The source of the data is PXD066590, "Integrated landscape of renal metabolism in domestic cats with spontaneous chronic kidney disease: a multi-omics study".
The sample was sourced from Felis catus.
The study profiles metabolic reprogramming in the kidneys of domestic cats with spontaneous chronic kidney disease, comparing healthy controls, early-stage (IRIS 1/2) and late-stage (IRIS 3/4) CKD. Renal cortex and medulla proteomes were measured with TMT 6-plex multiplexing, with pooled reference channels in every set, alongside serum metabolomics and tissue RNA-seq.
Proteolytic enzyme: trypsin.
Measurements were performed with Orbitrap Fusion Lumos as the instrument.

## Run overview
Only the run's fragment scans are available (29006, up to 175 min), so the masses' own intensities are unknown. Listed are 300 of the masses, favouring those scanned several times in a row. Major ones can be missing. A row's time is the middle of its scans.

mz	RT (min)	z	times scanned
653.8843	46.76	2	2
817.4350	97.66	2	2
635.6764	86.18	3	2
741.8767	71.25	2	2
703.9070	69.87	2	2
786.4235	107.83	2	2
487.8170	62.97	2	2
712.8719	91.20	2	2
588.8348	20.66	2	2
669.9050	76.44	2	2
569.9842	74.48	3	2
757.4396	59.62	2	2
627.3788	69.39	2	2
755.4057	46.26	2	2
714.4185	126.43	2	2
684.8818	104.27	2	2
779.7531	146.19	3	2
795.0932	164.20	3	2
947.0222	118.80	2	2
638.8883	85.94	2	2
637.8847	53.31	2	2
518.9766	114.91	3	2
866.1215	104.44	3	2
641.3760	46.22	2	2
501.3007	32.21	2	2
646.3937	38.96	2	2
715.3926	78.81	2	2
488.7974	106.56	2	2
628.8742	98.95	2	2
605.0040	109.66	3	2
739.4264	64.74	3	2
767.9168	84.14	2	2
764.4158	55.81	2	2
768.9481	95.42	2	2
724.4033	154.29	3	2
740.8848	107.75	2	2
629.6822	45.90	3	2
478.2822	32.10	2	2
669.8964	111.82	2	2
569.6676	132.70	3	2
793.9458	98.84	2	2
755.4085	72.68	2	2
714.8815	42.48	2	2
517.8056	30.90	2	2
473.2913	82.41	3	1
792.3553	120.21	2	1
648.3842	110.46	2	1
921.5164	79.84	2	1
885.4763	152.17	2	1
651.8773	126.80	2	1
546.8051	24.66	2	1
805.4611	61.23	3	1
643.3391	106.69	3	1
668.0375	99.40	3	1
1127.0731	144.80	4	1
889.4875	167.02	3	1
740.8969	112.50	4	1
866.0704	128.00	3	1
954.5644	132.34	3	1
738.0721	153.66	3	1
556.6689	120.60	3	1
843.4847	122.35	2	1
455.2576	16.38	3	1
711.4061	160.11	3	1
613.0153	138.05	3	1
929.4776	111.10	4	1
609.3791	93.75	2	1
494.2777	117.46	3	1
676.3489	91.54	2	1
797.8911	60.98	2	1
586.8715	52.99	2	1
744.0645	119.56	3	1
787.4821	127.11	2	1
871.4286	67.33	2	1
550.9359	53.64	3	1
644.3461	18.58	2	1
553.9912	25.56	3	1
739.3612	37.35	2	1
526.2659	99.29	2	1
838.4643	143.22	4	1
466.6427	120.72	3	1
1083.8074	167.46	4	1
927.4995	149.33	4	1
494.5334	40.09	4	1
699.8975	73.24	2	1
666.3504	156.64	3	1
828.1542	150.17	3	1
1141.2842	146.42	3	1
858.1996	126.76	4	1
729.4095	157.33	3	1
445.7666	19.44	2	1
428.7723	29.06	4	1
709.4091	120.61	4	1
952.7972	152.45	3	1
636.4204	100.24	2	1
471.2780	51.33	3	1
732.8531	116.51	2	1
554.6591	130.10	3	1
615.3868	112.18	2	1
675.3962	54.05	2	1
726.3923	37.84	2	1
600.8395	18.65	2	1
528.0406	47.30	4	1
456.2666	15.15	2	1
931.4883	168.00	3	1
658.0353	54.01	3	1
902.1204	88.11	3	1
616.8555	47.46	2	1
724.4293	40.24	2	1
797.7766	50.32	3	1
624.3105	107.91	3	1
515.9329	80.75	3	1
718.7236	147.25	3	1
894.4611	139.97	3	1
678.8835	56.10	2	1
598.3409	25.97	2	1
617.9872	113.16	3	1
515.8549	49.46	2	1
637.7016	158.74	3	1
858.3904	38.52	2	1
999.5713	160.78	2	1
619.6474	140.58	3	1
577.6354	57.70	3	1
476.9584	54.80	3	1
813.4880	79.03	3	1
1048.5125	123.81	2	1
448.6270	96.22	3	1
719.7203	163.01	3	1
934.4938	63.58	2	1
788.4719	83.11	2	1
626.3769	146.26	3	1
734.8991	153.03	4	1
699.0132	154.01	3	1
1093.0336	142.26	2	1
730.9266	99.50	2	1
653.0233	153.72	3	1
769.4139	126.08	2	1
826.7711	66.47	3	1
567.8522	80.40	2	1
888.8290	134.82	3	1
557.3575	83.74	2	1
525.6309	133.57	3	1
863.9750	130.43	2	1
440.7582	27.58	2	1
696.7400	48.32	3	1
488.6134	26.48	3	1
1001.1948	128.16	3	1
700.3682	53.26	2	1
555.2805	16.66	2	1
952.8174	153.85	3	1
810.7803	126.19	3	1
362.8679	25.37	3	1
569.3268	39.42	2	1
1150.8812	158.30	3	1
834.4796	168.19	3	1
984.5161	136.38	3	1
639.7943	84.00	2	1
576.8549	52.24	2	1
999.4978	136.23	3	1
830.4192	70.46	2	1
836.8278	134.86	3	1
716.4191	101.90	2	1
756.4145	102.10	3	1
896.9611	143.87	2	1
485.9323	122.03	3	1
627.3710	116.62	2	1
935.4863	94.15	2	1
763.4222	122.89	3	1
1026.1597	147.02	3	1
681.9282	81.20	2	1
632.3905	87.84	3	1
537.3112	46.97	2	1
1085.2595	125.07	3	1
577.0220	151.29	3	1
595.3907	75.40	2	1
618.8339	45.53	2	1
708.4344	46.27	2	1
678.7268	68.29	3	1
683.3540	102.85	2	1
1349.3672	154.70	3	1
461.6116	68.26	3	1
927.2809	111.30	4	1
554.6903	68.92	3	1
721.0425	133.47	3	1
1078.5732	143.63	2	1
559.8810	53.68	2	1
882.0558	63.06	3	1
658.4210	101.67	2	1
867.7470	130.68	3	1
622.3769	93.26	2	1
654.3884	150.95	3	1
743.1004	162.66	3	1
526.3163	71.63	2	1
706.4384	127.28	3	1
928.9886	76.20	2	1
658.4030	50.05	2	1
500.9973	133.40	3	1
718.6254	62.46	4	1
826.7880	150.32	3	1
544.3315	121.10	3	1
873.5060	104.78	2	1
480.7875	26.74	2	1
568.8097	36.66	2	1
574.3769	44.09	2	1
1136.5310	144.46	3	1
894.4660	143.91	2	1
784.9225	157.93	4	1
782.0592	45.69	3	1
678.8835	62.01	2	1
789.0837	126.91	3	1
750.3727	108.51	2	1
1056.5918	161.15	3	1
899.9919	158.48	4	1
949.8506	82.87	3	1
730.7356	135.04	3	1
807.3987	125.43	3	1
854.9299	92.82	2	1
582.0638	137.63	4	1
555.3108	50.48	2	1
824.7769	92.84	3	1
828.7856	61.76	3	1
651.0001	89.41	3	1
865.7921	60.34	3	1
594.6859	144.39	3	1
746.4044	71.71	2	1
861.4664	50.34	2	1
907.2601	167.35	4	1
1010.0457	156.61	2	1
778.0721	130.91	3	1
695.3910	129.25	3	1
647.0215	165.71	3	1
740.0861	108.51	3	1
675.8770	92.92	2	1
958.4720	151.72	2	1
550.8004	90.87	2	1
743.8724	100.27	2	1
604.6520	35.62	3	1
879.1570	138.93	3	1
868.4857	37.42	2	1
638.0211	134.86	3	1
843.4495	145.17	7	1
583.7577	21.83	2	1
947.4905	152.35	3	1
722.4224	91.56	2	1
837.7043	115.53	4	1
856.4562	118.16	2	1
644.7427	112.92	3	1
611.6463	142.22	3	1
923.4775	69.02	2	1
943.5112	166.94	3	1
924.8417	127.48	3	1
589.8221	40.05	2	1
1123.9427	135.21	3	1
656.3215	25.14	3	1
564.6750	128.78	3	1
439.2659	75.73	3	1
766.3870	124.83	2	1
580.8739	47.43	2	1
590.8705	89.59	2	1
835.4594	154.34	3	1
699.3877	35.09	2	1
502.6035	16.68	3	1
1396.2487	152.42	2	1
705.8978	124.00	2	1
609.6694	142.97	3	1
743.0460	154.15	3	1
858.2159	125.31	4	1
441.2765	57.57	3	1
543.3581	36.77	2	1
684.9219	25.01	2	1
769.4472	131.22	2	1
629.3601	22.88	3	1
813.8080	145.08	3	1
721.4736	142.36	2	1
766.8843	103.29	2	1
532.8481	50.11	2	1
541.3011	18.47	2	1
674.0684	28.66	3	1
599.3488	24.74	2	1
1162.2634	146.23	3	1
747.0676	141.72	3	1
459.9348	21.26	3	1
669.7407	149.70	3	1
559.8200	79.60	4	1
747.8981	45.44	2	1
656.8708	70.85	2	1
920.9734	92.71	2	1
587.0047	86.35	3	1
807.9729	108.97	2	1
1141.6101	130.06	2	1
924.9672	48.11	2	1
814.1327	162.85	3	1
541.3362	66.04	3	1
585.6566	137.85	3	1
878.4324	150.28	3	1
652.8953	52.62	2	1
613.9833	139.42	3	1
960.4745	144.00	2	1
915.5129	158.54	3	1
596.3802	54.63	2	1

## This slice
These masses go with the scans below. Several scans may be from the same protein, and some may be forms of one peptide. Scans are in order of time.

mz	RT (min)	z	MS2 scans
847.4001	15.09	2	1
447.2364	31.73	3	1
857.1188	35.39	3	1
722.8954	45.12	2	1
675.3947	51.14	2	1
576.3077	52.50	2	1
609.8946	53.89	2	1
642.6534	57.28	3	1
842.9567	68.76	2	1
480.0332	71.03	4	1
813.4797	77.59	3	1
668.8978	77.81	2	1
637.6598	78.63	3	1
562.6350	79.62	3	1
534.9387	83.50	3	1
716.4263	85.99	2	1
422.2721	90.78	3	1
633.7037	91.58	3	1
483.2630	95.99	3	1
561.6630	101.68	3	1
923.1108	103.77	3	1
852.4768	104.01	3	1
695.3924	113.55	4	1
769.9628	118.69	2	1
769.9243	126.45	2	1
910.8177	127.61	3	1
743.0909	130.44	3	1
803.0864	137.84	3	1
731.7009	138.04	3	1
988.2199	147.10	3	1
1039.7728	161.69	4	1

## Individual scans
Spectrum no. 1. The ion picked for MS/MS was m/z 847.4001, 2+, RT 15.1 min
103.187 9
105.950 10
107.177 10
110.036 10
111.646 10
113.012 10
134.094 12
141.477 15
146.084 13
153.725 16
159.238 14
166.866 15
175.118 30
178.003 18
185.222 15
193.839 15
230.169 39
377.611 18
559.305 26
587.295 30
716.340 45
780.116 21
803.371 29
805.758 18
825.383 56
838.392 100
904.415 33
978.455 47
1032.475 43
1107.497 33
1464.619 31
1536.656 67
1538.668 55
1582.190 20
Ions assigned:
175.118 y1 +R
978.455 y10
1107.497 y11 +E
587.295 b4
716.340 b5 +E
803.371 b6 +S
904.415 b7 +T
1032.475 b8 +Q
559.305 a4
838.392 p-H2O++
230.169 tag ion
Best hit: (tmt)-GGNEESTQTGNAGSR 90%
From: Superoxide dismutase [Cu-Zn] (A0ABI7XFM9)

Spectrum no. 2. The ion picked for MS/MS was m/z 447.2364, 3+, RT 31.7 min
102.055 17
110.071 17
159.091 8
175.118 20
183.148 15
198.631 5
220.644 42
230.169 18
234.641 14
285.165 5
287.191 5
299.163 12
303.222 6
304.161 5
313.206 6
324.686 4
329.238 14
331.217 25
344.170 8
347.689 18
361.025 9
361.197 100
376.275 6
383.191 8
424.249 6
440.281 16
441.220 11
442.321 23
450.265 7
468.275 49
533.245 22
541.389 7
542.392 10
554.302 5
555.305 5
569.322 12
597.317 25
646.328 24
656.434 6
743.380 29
Ions assigned:
175.118 y1 +R
361.197 y2 +W
533.245 y4 +GD
646.328 y5 +L
743.380 y6 +P
331.217 b1 +(tmt)-T
468.275 b2 +H
234.641 b2++
597.317 b3 +E
299.163 b3++
347.689 b4++ +P
344.170 y2-NH3
450.265 b2-H2O
303.222 a1
440.281 a2
569.322 a3
383.191 int PLGD
102.055 imm(E)
110.071 imm(H)
159.091 imm(W)
230.169 tag ion
Best hit: (tmt)-THEPLGDWR 99%
From: Multifunctional fusion protein (ALDH4A1, A0ABI7YPM2)

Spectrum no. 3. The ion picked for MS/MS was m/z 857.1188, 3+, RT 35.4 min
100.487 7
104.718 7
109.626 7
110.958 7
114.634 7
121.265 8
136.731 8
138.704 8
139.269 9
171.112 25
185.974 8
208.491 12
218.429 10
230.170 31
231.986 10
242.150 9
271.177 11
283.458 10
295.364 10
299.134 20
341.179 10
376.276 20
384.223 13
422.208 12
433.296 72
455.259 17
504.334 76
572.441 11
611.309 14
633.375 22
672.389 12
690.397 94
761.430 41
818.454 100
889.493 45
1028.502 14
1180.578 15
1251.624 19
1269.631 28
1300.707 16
Ions assigned:
376.276 y1 +K(tmt)
433.296 y2 +G
504.334 y3 +A
633.375 y4 +E
690.397 y5 +G
761.430 y6 +A
818.454 y7 +G
889.493 y8 +A
1300.707 y13
171.112 b2 +LG
242.150 b3 +A
1269.631 b14
672.389 y5-H2O
1251.624 b14-H2O
299.134 int PSGG
230.170 tag ion
Best hit: LGASTSAVATHTTAPSGGLAGAGEAGK(tmt) 90%
From: Coronin (CORO1B, A0ABI8A6A9)

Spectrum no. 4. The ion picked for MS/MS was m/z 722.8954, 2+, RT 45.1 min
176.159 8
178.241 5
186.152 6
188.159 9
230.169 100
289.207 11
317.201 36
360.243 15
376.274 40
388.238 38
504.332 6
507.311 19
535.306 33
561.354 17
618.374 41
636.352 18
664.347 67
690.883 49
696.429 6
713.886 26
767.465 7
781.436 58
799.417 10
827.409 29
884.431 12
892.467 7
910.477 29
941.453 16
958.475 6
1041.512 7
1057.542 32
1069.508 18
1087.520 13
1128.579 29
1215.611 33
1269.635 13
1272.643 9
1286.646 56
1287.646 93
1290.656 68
Ions assigned:
376.274 y1 +K(tmt)
504.332 y2 +Q
561.354 y3 +G
618.374 y4 +G
781.436 y5 +Y
910.477 y6 +E
1057.542 y7 +F
1128.579 y8 +A
317.201 b1 +(tmt)-S
388.238 b2 +A
535.306 b3 +F
664.347 b4 +E
827.409 b5 +Y
884.431 b6 +G
941.453 b7 +G
1069.508 b8 +Q
892.467 y6-H2O
289.207 a1
360.243 a2
507.311 a3
636.352 a4
799.417 a5
1041.512 a8
713.886 p-H2O++
230.169 tag ion
Best hit: (tmt)-SAFEYGGQK(tmt) 99%
From: Multifunctional fusion protein (ALDH4A1, A0ABI7YPM2)

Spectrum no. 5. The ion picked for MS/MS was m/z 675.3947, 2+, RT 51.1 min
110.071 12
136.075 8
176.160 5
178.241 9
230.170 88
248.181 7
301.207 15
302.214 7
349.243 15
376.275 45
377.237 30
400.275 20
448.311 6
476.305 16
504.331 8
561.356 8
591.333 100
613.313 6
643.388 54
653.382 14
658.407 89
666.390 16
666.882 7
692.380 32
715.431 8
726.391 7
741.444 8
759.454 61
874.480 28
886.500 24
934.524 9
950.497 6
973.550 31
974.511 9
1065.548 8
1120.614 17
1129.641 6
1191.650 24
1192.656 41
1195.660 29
Ions assigned:
376.275 y1 +K(tmt)
504.331 y2 +Q
561.356 y3 +G
658.407 y4 +P
759.454 y5 +T
874.480 y6 +D
973.550 y7 +V
377.237 b1 +(tmt)-F
476.305 b2 +V
591.333 b3 +D
692.380 b4 +T
974.511 b7 +PGQ
741.444 y5-H2O
349.243 a1
448.311 a2
666.390 p-H2O++
666.882 p-NH3++
230.170 tag ion
Best hit: (tmt)-FVDTPGQK(tmt) 99%
From: Small RNA binding exonuclease protection factor La (SSB, A0ABI7ZJN1)

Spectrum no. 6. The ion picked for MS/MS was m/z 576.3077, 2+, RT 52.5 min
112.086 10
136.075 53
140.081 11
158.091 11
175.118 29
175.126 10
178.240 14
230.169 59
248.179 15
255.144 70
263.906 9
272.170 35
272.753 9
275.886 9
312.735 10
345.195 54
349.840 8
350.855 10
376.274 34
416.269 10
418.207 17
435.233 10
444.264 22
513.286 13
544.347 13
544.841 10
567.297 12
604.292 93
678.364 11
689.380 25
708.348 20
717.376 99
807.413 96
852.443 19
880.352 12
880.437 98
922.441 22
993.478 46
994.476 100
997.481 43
Ions assigned:
175.118 y1 +R
272.170 y2 +P
435.233 y3 +Y
708.348 y5 +C(cam)L
807.413 y6 +V
345.195 b1 +(tmt)-D
444.264 b2 +V
604.292 b3 +C(cam)
717.376 b4 +L
880.437 b5 +Y
158.091 y1-NH3
255.144 y2-NH3
418.207 y3-NH3
416.269 a2
689.380 a4
852.443 a5
567.297 p-H2O++
112.086 imm(R-NH3)
136.075 imm(Y)
230.169 tag ion
Best hit: (tmt)-DVC(cam)LYPR 99%
From: Asparagine--tRNA ligase, cytoplasmic (NARS1, A0ABI7YM19)

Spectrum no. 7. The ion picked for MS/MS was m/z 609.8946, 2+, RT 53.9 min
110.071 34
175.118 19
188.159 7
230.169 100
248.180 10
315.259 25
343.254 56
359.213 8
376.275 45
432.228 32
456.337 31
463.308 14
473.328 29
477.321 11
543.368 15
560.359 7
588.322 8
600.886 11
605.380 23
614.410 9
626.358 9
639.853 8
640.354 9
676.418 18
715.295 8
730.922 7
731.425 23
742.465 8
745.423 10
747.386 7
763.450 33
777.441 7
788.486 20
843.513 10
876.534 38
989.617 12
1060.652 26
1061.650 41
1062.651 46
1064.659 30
Ions assigned:
376.275 y1 +K(tmt)
477.321 y2 +T
605.380 y4 +GA
676.418 y5 +A
763.450 y6 +S
876.534 y7 +L
343.254 b1 +(tmt)-L
456.337 b2 +L
543.368 b3 +S
614.410 b4 +A
742.465 b6 +GA
843.513 b7 +T
315.259 a1
600.886 p-H2O++
230.169 tag ion
Best hit: (tmt)-LLSAGATK(tmt) 99%
From: ribose-phosphate diphosphokinase (PRPS2, A0ABI7VWH9)

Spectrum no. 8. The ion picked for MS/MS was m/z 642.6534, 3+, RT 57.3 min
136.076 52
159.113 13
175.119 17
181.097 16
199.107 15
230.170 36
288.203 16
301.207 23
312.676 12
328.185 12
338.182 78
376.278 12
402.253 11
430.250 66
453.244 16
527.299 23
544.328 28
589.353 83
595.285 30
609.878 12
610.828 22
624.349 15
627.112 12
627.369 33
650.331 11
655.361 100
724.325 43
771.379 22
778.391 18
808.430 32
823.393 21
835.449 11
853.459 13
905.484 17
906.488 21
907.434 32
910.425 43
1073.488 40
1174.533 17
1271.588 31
Ions assigned:
175.119 y1 +R
338.182 y2 +Y
595.285 y5 +AAD
724.325 y6 +E
823.393 y7 +V
910.425 y8 +S
1073.488 y9 +Y
1174.533 y10 +T
1271.588 y11 +P
301.207 b1 +(tmt)-A
430.250 b2 +E
527.299 b3 +P
655.361 b4 +Q
853.459 b6 +PT
835.449 b6-H2O
402.253 a2
627.369 a4
181.097 int PT-H2O
199.107 int PT
136.076 imm(Y)
230.170 tag ion
Best hit: (tmt)-AEPQPTYSVEAADYR 99%
From: SH3 domain-containing protein (CTTN, A0ABI8AHT1)

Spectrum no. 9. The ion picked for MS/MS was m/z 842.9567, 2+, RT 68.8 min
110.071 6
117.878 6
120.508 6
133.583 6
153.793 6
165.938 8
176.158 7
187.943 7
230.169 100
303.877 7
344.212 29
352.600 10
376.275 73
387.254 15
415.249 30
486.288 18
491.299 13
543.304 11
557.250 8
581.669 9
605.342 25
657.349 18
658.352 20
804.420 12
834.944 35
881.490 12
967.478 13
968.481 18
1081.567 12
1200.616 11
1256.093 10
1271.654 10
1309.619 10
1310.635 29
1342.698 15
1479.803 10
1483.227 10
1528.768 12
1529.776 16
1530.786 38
Ions assigned:
376.275 y1 +K(tmt)
491.299 y2 +D
605.342 y3 +N
881.490 y5 +YI
344.212 b1 +(tmt)-N
415.249 b2 +A
486.288 b3 +A
543.304 b4 +G
657.349 b5 +N
804.420 b6 +F
967.478 b7 +Y
1309.619 b10 +IND
387.254 a2
230.169 tag ion
Best hit: (tmt)-NAAGNFYINDK(tmt) 99%
From: Multifunctional fusion protein (ALDH4A1, A0ABI7YPM2)

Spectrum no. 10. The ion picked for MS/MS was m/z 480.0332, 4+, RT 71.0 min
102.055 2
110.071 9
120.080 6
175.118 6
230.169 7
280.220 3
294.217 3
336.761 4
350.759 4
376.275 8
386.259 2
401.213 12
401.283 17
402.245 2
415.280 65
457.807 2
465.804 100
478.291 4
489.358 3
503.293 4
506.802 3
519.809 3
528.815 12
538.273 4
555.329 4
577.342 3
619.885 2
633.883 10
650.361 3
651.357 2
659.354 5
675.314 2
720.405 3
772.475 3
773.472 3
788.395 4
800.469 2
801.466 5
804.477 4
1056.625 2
Ions assigned:
175.118 y1 +R
401.213 y3 +PE
538.273 y4 +H
651.357 y5 +L
478.291 b6++
1056.625 b7 +T
528.815 b7++
577.342 b8++ +P
633.883 b9++ +L
519.809 b7-H2O++
102.055 imm(E)
110.071 imm(H)
230.169 tag ion
Best hit: (tmt)-LREVVETPLLHPER 99%
From: 26S proteasome regulatory subunit 7 (PSMC2, A0ABI7XUM1)

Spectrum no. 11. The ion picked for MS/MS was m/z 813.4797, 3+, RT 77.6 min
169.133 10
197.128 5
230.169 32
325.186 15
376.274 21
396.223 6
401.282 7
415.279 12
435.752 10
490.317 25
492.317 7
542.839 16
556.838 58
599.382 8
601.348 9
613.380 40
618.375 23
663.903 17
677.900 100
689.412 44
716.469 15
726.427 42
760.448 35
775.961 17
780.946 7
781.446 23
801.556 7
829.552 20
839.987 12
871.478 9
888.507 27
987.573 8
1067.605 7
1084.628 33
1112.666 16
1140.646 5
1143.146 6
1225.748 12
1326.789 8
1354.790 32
Ions assigned: nothing assigned
Best hit: not identified

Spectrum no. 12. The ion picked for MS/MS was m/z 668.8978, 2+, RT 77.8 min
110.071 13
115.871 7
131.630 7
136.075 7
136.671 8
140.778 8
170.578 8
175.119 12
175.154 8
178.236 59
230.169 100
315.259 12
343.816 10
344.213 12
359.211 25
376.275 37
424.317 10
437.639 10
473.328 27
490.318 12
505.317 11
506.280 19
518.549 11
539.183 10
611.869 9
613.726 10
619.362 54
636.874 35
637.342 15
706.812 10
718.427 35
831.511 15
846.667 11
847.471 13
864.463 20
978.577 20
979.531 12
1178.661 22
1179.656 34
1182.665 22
Ions assigned:
376.275 y1 +K(tmt)
490.318 y2 +N
831.511 y5 +LVE
978.577 y6 +F
359.211 b1 +(tmt)-E
506.280 b2 +F
619.362 b3 +L
718.427 b4 +V
847.471 b5 +E
230.169 tag ion
Best hit: (tmt)-EFLVENK(tmt) 99%
From: CST complex subunit STN1 (STN1, A0ABI7VZ08)

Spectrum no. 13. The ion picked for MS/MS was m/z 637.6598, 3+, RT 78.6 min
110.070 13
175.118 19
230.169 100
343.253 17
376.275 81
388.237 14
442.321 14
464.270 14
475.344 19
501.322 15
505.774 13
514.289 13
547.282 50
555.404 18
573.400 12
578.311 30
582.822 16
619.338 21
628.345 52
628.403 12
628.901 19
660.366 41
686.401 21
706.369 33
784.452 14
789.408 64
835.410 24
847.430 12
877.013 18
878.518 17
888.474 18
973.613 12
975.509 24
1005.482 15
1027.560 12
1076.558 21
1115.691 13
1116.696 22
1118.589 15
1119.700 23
Ions assigned:
175.118 y1 +R
547.282 y5
660.366 y6 +I
789.408 y7 +E
888.474 y8 +V
975.509 y9 +S
1076.558 y10 +T
464.270 b2 +(tmt)-FS
578.311 b3 +N
706.369 b4 +Q
835.410 b5 +E
1005.482 b7-H2O
230.169 tag ion
Best hit: (tmt)-FSNQETSVEIGESVR 99%
From: ribose-phosphate diphosphokinase (PRPS2, A0ABI7VWH9)

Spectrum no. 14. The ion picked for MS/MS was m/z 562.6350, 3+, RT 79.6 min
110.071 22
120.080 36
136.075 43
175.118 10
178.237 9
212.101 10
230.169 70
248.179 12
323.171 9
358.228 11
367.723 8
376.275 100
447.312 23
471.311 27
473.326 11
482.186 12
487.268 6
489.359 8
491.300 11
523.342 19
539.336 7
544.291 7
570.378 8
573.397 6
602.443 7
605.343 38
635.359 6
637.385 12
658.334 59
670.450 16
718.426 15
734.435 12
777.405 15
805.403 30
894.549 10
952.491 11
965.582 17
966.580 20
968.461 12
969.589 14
Compared with scan 9, this peptide measures about 0.98 Da heavier. Recurring here: that scan's y1, y2 and y3. Moved by the same mass: scan 9's b3 to 487.268, b4 to 544.291, b5 to 658.334, b6 to 805.403, b7 to 968.461.
Ions assigned:
376.275 y1 +K(tmt)
491.300 y2 +D
605.343 y3 +N
718.426 y4 +I
487.268 b3 +(tmt)-N(deam)AA
544.291 b4 +G
658.334 b5 +N
805.403 b6 +F
968.461 b7 +Y
777.405 a6
120.080 imm(F)
136.075 imm(Y)
230.169 tag ion
Best hit: (tmt)-N(deam)AAGNFYINDK(tmt) 95%
From: Multifunctional fusion protein (ALDH4A1, A0ABI7YPM2)

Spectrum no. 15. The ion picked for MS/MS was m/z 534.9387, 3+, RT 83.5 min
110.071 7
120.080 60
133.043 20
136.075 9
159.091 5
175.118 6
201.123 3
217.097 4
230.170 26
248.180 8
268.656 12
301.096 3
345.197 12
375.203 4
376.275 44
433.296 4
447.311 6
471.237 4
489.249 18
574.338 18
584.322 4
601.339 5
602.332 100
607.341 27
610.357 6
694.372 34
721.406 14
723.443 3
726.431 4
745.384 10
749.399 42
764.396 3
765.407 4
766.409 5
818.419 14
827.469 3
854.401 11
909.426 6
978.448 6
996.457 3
Ions assigned:
376.275 y1 +K(tmt)
268.656 y2++ +C(cam)
607.341 y3 +A
694.372 y4 +S
854.401 y5 +C(cam)
345.197 b1 +(tmt)-N(deam)
489.249 b3 +GS
602.332 b4 +L
749.399 b5 +F
909.426 b6 +C(cam)
996.457 b7 +S
471.237 b3-H2O
584.322 b4-H2O
978.448 b7-H2O
574.338 a4
721.406 a5
201.123 int SL
120.080 imm(F)
133.043 imm(C(cam))
230.170 tag ion
Best hit: (tmt)-N(deam)GSLFC(cam)SAC(cam)K(tmt) 99%
From: Coronin (CORO1B, A0ABI8A6A9)

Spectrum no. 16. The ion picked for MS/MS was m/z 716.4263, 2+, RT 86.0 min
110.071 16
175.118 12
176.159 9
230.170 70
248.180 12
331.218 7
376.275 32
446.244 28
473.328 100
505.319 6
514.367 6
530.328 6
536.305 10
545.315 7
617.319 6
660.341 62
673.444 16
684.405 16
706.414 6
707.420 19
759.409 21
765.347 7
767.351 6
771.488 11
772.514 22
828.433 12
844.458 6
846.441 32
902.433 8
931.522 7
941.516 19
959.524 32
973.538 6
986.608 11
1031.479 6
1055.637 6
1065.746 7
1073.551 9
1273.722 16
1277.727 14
Ions assigned:
376.275 y1 +K(tmt)
473.328 y2 +P
673.444 y4 +SL
772.514 y5 +V
986.608 y7 +VD
331.218 b1 +(tmt)-T
446.244 b2 +D
545.315 b3 +V
660.341 b4 +D
759.409 b5 +V
846.441 b6 +S
959.524 b7 +L
828.433 b6-H2O
941.516 b7-H2O
707.420 p-H2O++
230.170 tag ion
Best hit: (tmt)-TDVDVSLPK(tmt) 99%
From: PDZ domain-containing protein (AHNAK, A0ABI8ARC1)

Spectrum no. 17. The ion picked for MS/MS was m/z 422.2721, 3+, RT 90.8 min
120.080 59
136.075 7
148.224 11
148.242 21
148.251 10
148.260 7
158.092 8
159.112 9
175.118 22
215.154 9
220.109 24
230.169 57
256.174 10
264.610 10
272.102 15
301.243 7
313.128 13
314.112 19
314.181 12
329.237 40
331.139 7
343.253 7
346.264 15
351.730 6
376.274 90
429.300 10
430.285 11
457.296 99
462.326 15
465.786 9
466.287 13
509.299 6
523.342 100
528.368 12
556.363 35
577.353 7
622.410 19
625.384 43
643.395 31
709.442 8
Ions assigned:
376.274 y1 +K(tmt)
523.342 y2 +F
622.410 y3 +V
709.442 y4 +S
329.237 b1 +(tmt)-V
457.296 b2 +Q
556.363 b3 +V
643.395 b4 +S
625.384 b4-H2O
301.243 a1
429.300 a2
528.368 a3
120.080 imm(F)
230.169 tag ion
Best hit: (tmt)-VQVSVFK(tmt) 99%
From: argininosuccinate synthase (ASS1, A0ABI7Y4R5)

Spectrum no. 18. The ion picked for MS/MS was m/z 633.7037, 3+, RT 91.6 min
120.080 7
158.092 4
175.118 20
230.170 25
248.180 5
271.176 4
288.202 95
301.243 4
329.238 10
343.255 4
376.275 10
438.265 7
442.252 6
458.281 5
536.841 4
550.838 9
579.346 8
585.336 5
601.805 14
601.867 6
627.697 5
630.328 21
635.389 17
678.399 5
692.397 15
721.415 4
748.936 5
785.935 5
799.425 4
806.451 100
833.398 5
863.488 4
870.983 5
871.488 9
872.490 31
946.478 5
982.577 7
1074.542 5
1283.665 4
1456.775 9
Ions assigned:
175.118 y1 +R
288.202 y2 +L
799.425 y7
635.389 y9++ +LK(tmt)
721.415 y11++ +GD
785.935 y12++ +E
329.238 b1 +(tmt)-V
458.281 b2 +E
630.328 b4 +GD
550.838 b6++ +LK(tmt)
579.346 b7++ +G
692.397 b9++ +PE
748.936 b10++ +I
806.451 b11++ +D
158.092 y1-NH3
271.176 y2-NH3
301.243 a1
627.697 p-H2O+++
230.170 tag ion
Best hit: (tmt)-VEGDLK(tmt)GPEIDLR 99%
From: PDZ domain-containing protein (AHNAK, A0ABI8ARC1)

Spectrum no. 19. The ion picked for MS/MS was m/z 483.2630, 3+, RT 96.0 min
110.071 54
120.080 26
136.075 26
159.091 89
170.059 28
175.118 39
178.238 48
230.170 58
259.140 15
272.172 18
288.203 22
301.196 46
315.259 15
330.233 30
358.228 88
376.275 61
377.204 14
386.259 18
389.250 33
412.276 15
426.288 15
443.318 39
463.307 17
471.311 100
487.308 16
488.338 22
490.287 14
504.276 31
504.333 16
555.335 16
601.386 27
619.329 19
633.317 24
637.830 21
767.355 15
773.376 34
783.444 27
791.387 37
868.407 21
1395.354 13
Ions assigned:
175.118 y1 +R
389.250 y3 +IT
504.276 y4 +D
633.317 y5 +E
791.387 y7 +GT
358.228 b2 +(tmt)-GA
471.311 b3 +L
259.140 y2-NH3
773.376 y7-H2O
330.233 a2
443.318 a3
159.091 imm(W)
230.170 tag ion
Best hit: (tmt)-GALWGTEDITR 99%
From: Aspartate dehydrogenase domain-containing protein (A0ABI8AKY7)

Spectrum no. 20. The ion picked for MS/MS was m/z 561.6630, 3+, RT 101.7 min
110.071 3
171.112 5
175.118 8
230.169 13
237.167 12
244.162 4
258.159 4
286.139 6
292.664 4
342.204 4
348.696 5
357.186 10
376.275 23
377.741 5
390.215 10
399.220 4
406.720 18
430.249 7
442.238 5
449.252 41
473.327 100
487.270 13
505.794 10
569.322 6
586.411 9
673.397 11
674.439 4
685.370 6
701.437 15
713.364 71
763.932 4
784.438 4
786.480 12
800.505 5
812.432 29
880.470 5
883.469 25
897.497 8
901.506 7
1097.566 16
Ions assigned:
376.275 y1 +K(tmt)
473.327 y2 +P
237.167 y2++
586.411 y3 +L
701.437 y4 +D
800.505 y5 +V
430.249 b2 +(tmt)-AE
487.270 b3 +G
713.364 b5 +PE
812.432 b6 +V
883.469 b7 +A
1097.566 b9 +VD
685.370 a5
784.438 a6
171.112 int VA
286.139 int AVD
399.220 int EVAV
230.169 tag ion
Best hit: (tmt)-AEGPEVAVDLPK(tmt) 99%
From: PDZ domain-containing protein (AHNAK, A0ABI8ARC1)

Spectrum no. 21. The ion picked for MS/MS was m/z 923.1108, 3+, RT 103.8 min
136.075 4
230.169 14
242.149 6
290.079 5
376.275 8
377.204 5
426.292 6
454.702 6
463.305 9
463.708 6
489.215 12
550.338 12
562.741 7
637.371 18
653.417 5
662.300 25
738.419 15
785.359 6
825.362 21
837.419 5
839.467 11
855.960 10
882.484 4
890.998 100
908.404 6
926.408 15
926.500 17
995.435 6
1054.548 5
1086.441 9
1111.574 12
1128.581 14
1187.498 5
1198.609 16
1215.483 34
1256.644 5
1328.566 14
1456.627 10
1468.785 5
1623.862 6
Ions assigned:
376.275 y1 +K(tmt)
463.305 y2 +S
550.338 y3 +S
637.371 y4 +S
738.419 y5 +T
839.467 y6 +T
926.500 y7 +S
1054.548 y8 +Q
1111.574 y9 +G
1198.609 y10 +S
662.300 b4
825.362 b5 +Y
926.408 b6 +T
1086.441 b7 +C(cam)
1215.483 b8 +E
1328.566 b9 +L
1456.627 b10 +Q
908.404 b6-H2O
242.149 int LQ
290.079 int C(cam)E
136.075 imm(Y)
230.169 tag ion
Best hit: (tmt)-DEGMYTC(cam)ELQLSGQSTTSSSK(tmt) 99%
From: Thy-1 membrane glycoprotein (THY1, A0ABI7YUA5)

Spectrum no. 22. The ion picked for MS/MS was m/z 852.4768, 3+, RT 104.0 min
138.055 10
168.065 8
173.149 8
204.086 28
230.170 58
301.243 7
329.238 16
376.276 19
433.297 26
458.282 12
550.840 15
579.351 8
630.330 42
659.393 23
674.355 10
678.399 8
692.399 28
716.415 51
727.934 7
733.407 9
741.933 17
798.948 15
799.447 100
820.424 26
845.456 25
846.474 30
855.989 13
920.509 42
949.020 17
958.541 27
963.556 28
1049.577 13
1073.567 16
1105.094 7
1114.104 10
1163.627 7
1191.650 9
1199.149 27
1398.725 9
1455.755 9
Ions assigned:
376.276 y1 +K(tmt)
433.297 y2 +G
659.393 y4 +PE
716.415 y5 +G
845.456 y6 +E
958.541 y7 +I
1073.567 y8 +D
1398.725 y11 +PEV
1455.755 y12 +G
963.556 y14++ +LK(tmt)
1049.577 y16++ +GD
1114.104 y17++ +E
329.238 b1 +(tmt)-V
458.282 b2 +E
630.330 b4 +GD
550.840 b6++ +LK(tmt)
579.351 b7++ +G
692.399 b9++ +PE
741.933 b10++ +V
799.447 b11++ +D
855.989 b12++ +I
920.509 b13++ +E
949.020 b14++ +G
1105.094 y17-H2O++
301.243 a1
846.474 p-H2O+++
230.170 tag ion
Best hit: (tmt)-VEGDLK(tmt)GPEVDIEGPEGK(tmt) 99%
From: PDZ domain-containing protein (AHNAK, A0ABI8ARC1)

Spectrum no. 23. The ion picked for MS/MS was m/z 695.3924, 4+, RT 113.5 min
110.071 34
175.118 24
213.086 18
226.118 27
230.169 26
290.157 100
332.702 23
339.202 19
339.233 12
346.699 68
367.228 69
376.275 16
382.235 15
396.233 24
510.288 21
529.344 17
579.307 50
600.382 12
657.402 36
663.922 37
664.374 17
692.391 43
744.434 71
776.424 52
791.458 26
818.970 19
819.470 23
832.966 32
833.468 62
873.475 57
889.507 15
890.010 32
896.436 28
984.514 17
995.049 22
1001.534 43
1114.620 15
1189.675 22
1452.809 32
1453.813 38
Ions assigned:
175.118 y1 +R
529.344 y4 +QIL
600.382 y5 +A
657.402 y6 +G
744.434 y7 +S
873.475 y8 +E
1001.534 y9 +Q
1114.620 y10 +I
1452.809 y13 +PQI
367.228 b1 +(tmt)-H
579.307 b3 +PD
290.157 b3++
692.391 b4 +L
346.699 b4++
791.458 b5 +V
396.233 b5++
510.288 b7++ +VE
1189.675 b9 +VA
776.424 b12++ +HPQ
832.966 b13++ +I
889.507 b14++ +I
984.514 y9-NH3
339.233 a1
213.086 int PD
226.118 int PQ
339.202 int PQI
110.071 imm(H)
230.169 tag ion
833.468 b13++ M+1
890.010 b14++ M+1
1453.813 y13 M+1
Best hit: (tmt)-HPDLVVEVAHPQIIQESGAQILR 99%
From: Aspartate dehydrogenase domain-containing protein (A0ABI8AKY7)

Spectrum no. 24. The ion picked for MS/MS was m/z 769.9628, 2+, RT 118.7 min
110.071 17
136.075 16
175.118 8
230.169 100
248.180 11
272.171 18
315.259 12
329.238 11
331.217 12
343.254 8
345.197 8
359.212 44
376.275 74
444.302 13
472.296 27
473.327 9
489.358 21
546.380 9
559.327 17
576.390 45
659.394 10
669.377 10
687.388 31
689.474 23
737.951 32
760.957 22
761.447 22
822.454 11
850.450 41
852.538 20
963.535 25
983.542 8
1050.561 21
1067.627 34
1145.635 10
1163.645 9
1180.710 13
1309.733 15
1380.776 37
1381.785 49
Ions assigned:
376.275 y1 +K(tmt)
489.358 y2 +L
576.390 y3 +S
689.474 y4 +I
852.538 y5 +Y
1067.627 y7 +SQ
1180.710 y8 +I
359.212 b1 +(tmt)-E
472.296 b2 +I
559.327 b3 +S
687.388 b4 +Q
850.450 b5 +Y
963.535 b6 +I
1050.561 b7 +S
1163.645 b8 +L
669.377 b4-H2O
1145.635 b8-H2O
331.217 a1
444.302 a2
659.394 a4
822.454 a5
760.957 p-H2O++
761.447 p-NH3++
136.075 imm(Y)
230.169 tag ion
Best hit: (tmt)-EISQYISLK(tmt) 99%
From: Ig-like domain-containing protein (CD48, A0ABI7XTJ8)

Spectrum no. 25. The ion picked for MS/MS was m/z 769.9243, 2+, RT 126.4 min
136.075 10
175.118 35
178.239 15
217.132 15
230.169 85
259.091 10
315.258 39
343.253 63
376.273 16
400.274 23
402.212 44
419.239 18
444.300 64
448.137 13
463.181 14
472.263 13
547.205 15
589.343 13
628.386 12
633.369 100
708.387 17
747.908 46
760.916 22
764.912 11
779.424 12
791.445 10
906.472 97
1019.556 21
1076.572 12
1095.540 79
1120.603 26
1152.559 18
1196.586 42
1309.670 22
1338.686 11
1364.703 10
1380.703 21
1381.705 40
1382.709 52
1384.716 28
Ions assigned:
175.118 y1 +R
419.239 y3 +PF
633.369 y5 +LT
1095.540 y9
1196.586 y10 +T
343.253 b1 +(tmt)-L
444.300 b2 +T
628.386 b4 +PS
791.445 b5 +Y
906.472 b6 +D
1019.556 b7 +L
1120.603 b8 +T
402.212 y3-NH3
315.258 a1
760.916 p-H2O++
463.181 int PSYD
136.075 imm(Y)
230.169 tag ion
Best hit: (tmt)-LTPSYDLTPFR 99%
From: FAD dependent oxidoreductase domain-containing protein (PIPOX, A0ABI8ALK1)

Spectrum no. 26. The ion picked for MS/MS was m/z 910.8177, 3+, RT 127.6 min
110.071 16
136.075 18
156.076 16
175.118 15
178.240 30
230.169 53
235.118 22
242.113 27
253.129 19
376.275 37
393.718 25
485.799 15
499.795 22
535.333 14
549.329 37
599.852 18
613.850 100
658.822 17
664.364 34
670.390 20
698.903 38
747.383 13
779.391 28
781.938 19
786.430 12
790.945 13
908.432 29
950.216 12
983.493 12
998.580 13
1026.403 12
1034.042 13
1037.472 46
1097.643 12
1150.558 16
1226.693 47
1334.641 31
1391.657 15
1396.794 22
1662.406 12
Ions assigned:
376.275 y1 +K(tmt)
664.364 y3 +C(cam)Q
779.391 y4 +D
908.432 y5 +E
1037.472 y6 +E
1150.558 y7 +I
1334.641 y9 +PS
1391.657 y10 +G
786.430 b5
393.718 b5++
998.580 b7 +VL
499.795 b7++
1097.643 b8 +V
549.329 b8++
1226.693 b9 +E
613.850 b9++
670.390 b10++ +L
1396.794 b11 +G
698.903 b11++
790.945 b13++ +PS
1034.042 b17++
658.822 y9-H2O++
781.938 b13-H2O++
242.113 int GPS
230.169 tag ion
Best hit: (tmt)-LGRDDVLVELGPSIEEDC(cam)QK(tmt) 99%
From: Myeloid differentiation primary response protein MyD88 (MYD88, A0ABI7WPI4)

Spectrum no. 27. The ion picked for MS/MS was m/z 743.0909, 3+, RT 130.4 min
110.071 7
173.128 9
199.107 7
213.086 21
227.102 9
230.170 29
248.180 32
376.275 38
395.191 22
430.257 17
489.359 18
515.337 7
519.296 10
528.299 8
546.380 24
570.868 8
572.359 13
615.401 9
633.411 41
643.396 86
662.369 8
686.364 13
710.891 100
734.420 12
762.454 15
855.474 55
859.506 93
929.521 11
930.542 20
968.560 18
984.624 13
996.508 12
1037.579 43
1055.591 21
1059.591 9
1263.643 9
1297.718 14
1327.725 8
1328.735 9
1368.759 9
Ions assigned:
376.275 y1 +K(tmt)
489.359 y2 +I
546.380 y3 +G
633.411 y4 +S
762.454 y5 +E
859.506 y6 +P
430.257 y6++
930.542 y7 +A
1059.591 y8 +E
515.337 b3 +(tmt)-VSV
572.359 b4 +G
643.396 b5 +A
855.474 b7 +PD
968.560 b8 +L
1055.591 b9 +S
1297.718 b11 +LE
1368.759 b12 +A
615.401 y4-H2O
1037.579 b9-H2O
199.107 int PE-CO
213.086 int PD
227.102 int PE
230.170 tag ion
Best hit: (tmt)-VSVGAPDLSLEAPESGIK(tmt) 99%
From: PDZ domain-containing protein (AHNAK, A0ABI8ARC1)

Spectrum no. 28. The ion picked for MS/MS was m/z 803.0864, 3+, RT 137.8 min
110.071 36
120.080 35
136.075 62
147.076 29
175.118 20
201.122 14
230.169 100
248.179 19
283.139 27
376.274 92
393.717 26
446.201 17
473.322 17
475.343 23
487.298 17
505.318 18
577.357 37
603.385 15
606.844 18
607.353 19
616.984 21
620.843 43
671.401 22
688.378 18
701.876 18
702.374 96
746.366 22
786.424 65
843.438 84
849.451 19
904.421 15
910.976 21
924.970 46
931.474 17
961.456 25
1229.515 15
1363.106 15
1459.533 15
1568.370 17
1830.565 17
Ions assigned:
147.076 y1 +Q
671.401 b4
786.424 b5 +N(deam)
393.717 b5++
620.843 b10++
702.374 b11++ +Y
924.970 b15++
283.139 int PAN
446.201 int YPAN
136.075 imm(Y)
230.169 tag ion
Best hit: (tmt)-GRLDN(deam)GQVGLYPANYVEAIQ 85%
From: Protein kinase C and casein kinase substrate in neurons 2 (PACSIN2, A0ABI7Y6R8)

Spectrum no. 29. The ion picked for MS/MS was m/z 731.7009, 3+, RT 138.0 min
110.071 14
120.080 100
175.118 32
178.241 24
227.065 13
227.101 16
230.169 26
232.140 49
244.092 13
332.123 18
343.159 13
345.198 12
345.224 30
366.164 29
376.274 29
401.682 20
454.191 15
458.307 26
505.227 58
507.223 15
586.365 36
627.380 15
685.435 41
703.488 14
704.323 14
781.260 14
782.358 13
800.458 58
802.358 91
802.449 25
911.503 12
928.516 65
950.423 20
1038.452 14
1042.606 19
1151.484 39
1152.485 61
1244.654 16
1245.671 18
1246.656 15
Ions assigned:
175.118 y1 +R
232.140 y2 +G
345.224 y3 +L
458.307 y4 +I
586.365 y5 +Q
685.435 y6 +V
800.458 y7 +D
928.516 y8 +Q
345.198 b1 +(tmt)-D
505.227 b2 +C(cam)
802.358 b5 +PEA
1151.484 b8 +FSD
227.101 int PE
244.092 int QD
343.159 int QDV
120.080 imm(F)
230.169 tag ion
1152.485 b8 M+1
Best hit: (tmt)-DC(cam)PEAFSDIQDVQILGR picked at isotope +1 99%
From: FAD dependent oxidoreductase domain-containing protein (PIPOX, A0ABI8ALK1)

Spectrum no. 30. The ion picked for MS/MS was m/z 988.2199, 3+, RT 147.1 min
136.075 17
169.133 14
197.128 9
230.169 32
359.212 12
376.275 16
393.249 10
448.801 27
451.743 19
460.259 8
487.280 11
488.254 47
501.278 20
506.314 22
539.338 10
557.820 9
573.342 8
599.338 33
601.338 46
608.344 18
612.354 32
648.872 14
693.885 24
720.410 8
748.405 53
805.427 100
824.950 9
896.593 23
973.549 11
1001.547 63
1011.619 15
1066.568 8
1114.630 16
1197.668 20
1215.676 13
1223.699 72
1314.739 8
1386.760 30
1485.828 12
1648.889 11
Ions assigned:
376.275 y1 +K(tmt)
539.338 y2 +Y
896.593 y3 +K(tmt)
448.801 y3++
1011.619 y4 +D
506.314 y4++
1223.699 y6 +PD
612.354 y6++
1386.760 y7 +Y
693.885 y7++
1485.828 y8 +V
1648.889 y9 +Y
824.950 y9++
359.212 b1 +(tmt)-E
488.254 b2 +E
601.338 b3 +I
748.405 b4 +F
805.427 b5 +G
1001.547 b7 +PV
1114.630 b8 +L
1215.676 b9 +T
1314.739 b10 +V
1197.668 b9-H2O
460.259 a2
573.342 a3
720.410 a4
973.549 a7
169.133 int PV-CO
197.128 int PV
136.075 imm(Y)
230.169 tag ion
Best hit: (tmt)-EEIFGPVLTVYVYPDDK(tmt)YK(tmt) 99%
From: Multifunctional fusion protein (ALDH4A1, A0ABI7YPM2)

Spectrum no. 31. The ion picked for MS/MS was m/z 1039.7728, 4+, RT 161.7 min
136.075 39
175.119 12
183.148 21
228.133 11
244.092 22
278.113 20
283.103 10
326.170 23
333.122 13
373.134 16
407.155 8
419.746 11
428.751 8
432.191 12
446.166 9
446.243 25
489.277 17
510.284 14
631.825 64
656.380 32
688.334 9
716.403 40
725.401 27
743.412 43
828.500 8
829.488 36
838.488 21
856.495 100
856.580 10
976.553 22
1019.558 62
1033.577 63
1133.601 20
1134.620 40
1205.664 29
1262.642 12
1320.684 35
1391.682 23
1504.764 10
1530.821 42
Ions assigned:
175.119 y1 +R
489.277 y4 +NSL
716.403 y6 +NI
829.488 y7 +I
976.553 y8 +F
1033.577 y9 +G
1134.620 y10 +T
1205.664 y11 +A
1320.684 y12 +D
1530.821 y14 +PI
446.243 b2 +(tmt)-ES
656.380 b4 +PL
743.412 b5 +S
856.495 b6 +L
1019.558 b7 +Y
1133.601 b8 +N
1262.642 b9 +E
1391.682 b10 +E
1504.764 b11 +L
725.401 b5-H2O
838.488 b6-H2O
828.500 a6
228.133 int VQ
244.092 int NE
278.113 int YN
326.170 int PID
333.122 int SMN
373.134 int NEE
407.155 int YNE
432.191 int VSMN
136.075 imm(Y)
Best hit: (tmt)-ESPLSLYNEELVSMNVQGNYEPIDATGFININSLR 99%
From: argininosuccinate synthase (ASS1, A0ABI7Y4R5)

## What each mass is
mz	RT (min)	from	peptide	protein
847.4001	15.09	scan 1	(tmt)-GGNEESTQTGNAGSR	Superoxide dismutase [Cu-Zn] (A0ABI7XFM9)
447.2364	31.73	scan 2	(tmt)-THEPLGDWR	ALDH4A1
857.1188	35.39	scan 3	LGASTSAVATHTTAPSGGLAGAGEAGK(tmt)	CORO1B
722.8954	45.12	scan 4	(tmt)-SAFEYGGQK(tmt)	ALDH4A1
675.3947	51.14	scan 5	(tmt)-FVDTPGQK(tmt)	SSB
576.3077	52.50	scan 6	(tmt)-DVC(cam)LYPR	NARS1
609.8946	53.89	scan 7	(tmt)-LLSAGATK(tmt)	PRPS2
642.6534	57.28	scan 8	(tmt)-AEPQPTYSVEAADYR	CTTN
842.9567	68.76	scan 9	(tmt)-NAAGNFYINDK(tmt)	ALDH4A1
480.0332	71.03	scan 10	(tmt)-LREVVETPLLHPER	PSMC2
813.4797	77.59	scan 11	unlabelled	-
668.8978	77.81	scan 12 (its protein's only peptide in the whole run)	(tmt)-EFLVENK(tmt)	STN1 (rests on one peptide)
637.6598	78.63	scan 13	(tmt)-FSNQETSVEIGESVR	PRPS2
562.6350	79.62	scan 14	(tmt)-N(deam)AAGNFYINDK(tmt)	ALDH4A1
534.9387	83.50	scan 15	(tmt)-N(deam)GSLFC(cam)SAC(cam)K(tmt)	CORO1B
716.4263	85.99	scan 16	(tmt)-TDVDVSLPK(tmt)	AHNAK
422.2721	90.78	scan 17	(tmt)-VQVSVFK(tmt)	ASS1
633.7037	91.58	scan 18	(tmt)-VEGDLK(tmt)GPEIDLR	AHNAK
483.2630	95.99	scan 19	(tmt)-GALWGTEDITR	Aspartate dehydrogenase domain-containing protein (A0ABI8AKY7)
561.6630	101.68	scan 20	(tmt)-AEGPEVAVDLPK(tmt)	AHNAK
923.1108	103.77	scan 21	(tmt)-DEGMYTC(cam)ELQLSGQSTTSSSK(tmt)	THY1
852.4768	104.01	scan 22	(tmt)-VEGDLK(tmt)GPEVDIEGPEGK(tmt)	AHNAK
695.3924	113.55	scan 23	(tmt)-HPDLVVEVAHPQIIQESGAQILR	Aspartate dehydrogenase domain-containing protein (A0ABI8AKY7)
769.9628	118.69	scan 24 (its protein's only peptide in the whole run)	(tmt)-EISQYISLK(tmt)	CD48 (rests on one peptide)
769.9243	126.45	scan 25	(tmt)-LTPSYDLTPFR	PIPOX
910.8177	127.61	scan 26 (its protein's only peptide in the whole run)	(tmt)-LGRDDVLVELGPSIEEDC(cam)QK(tmt)	MYD88 (rests on one peptide)
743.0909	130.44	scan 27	(tmt)-VSVGAPDLSLEAPESGIK(tmt)	AHNAK
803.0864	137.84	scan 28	(tmt)-GRLDN(deam)GQVGLYPANYVEAIQ	PACSIN2
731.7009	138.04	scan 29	(tmt)-DC(cam)PEAFSDIQDVQILGR picked at isotope +1	PIPOX
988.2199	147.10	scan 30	(tmt)-EEIFGPVLTVYVYPDDK(tmt)YK(tmt)	ALDH4A1
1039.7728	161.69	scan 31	(tmt)-ESPLSLYNEELVSMNVQGNYEPIDATGFININSLR	ASS1

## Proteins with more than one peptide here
- Scans 2, 4, 9, 14 and 30: 4 peptides of Multifunctional fusion protein (ALDH4A1, A0ABI7YPM2). These scans cover residues 339-347, 446-464, 499-509 and 550-558 of its 607 residues.
- Scans 3 and 15: 2 peptides of Coronin (CORO1B, A0ABI8A6A9). These scans cover residues 335-344 and 573-599 of its 636 residues.
- Scans 7 and 13: 2 peptides of ribose-phosphate diphosphokinase (PRPS2, A0ABI7VWH9). These scans cover residues 35-49 and 237-244 of its 319 residues.
- Scans 16, 18, 20, 22 and 27: 5 peptides of PDZ domain-containing protein (AHNAK, A0ABI8ARC1). These scans cover residues 1593-1601, 3476-3487, 3555-3567, 4471-4488 and 5245-5262 of its 5751 residues.
- Scans 17 and 31: 2 peptides of argininosuccinate synthase (ASS1, A0ABI7Y4R5). These scans cover residues 400-406 and 415-449 of its 463 residues.
- Scans 19 and 23: 2 peptides of Aspartate dehydrogenase domain-containing protein (A0ABI8AKY7). These scans cover residues 78-100 and 137-147 of its 294 residues.
- Scans 25 and 29: 2 peptides of FAD dependent oxidoreductase domain-containing protein (PIPOX, A0ABI8ALK1). These scans cover residues 286-302 and 370-380 of its 392 residues.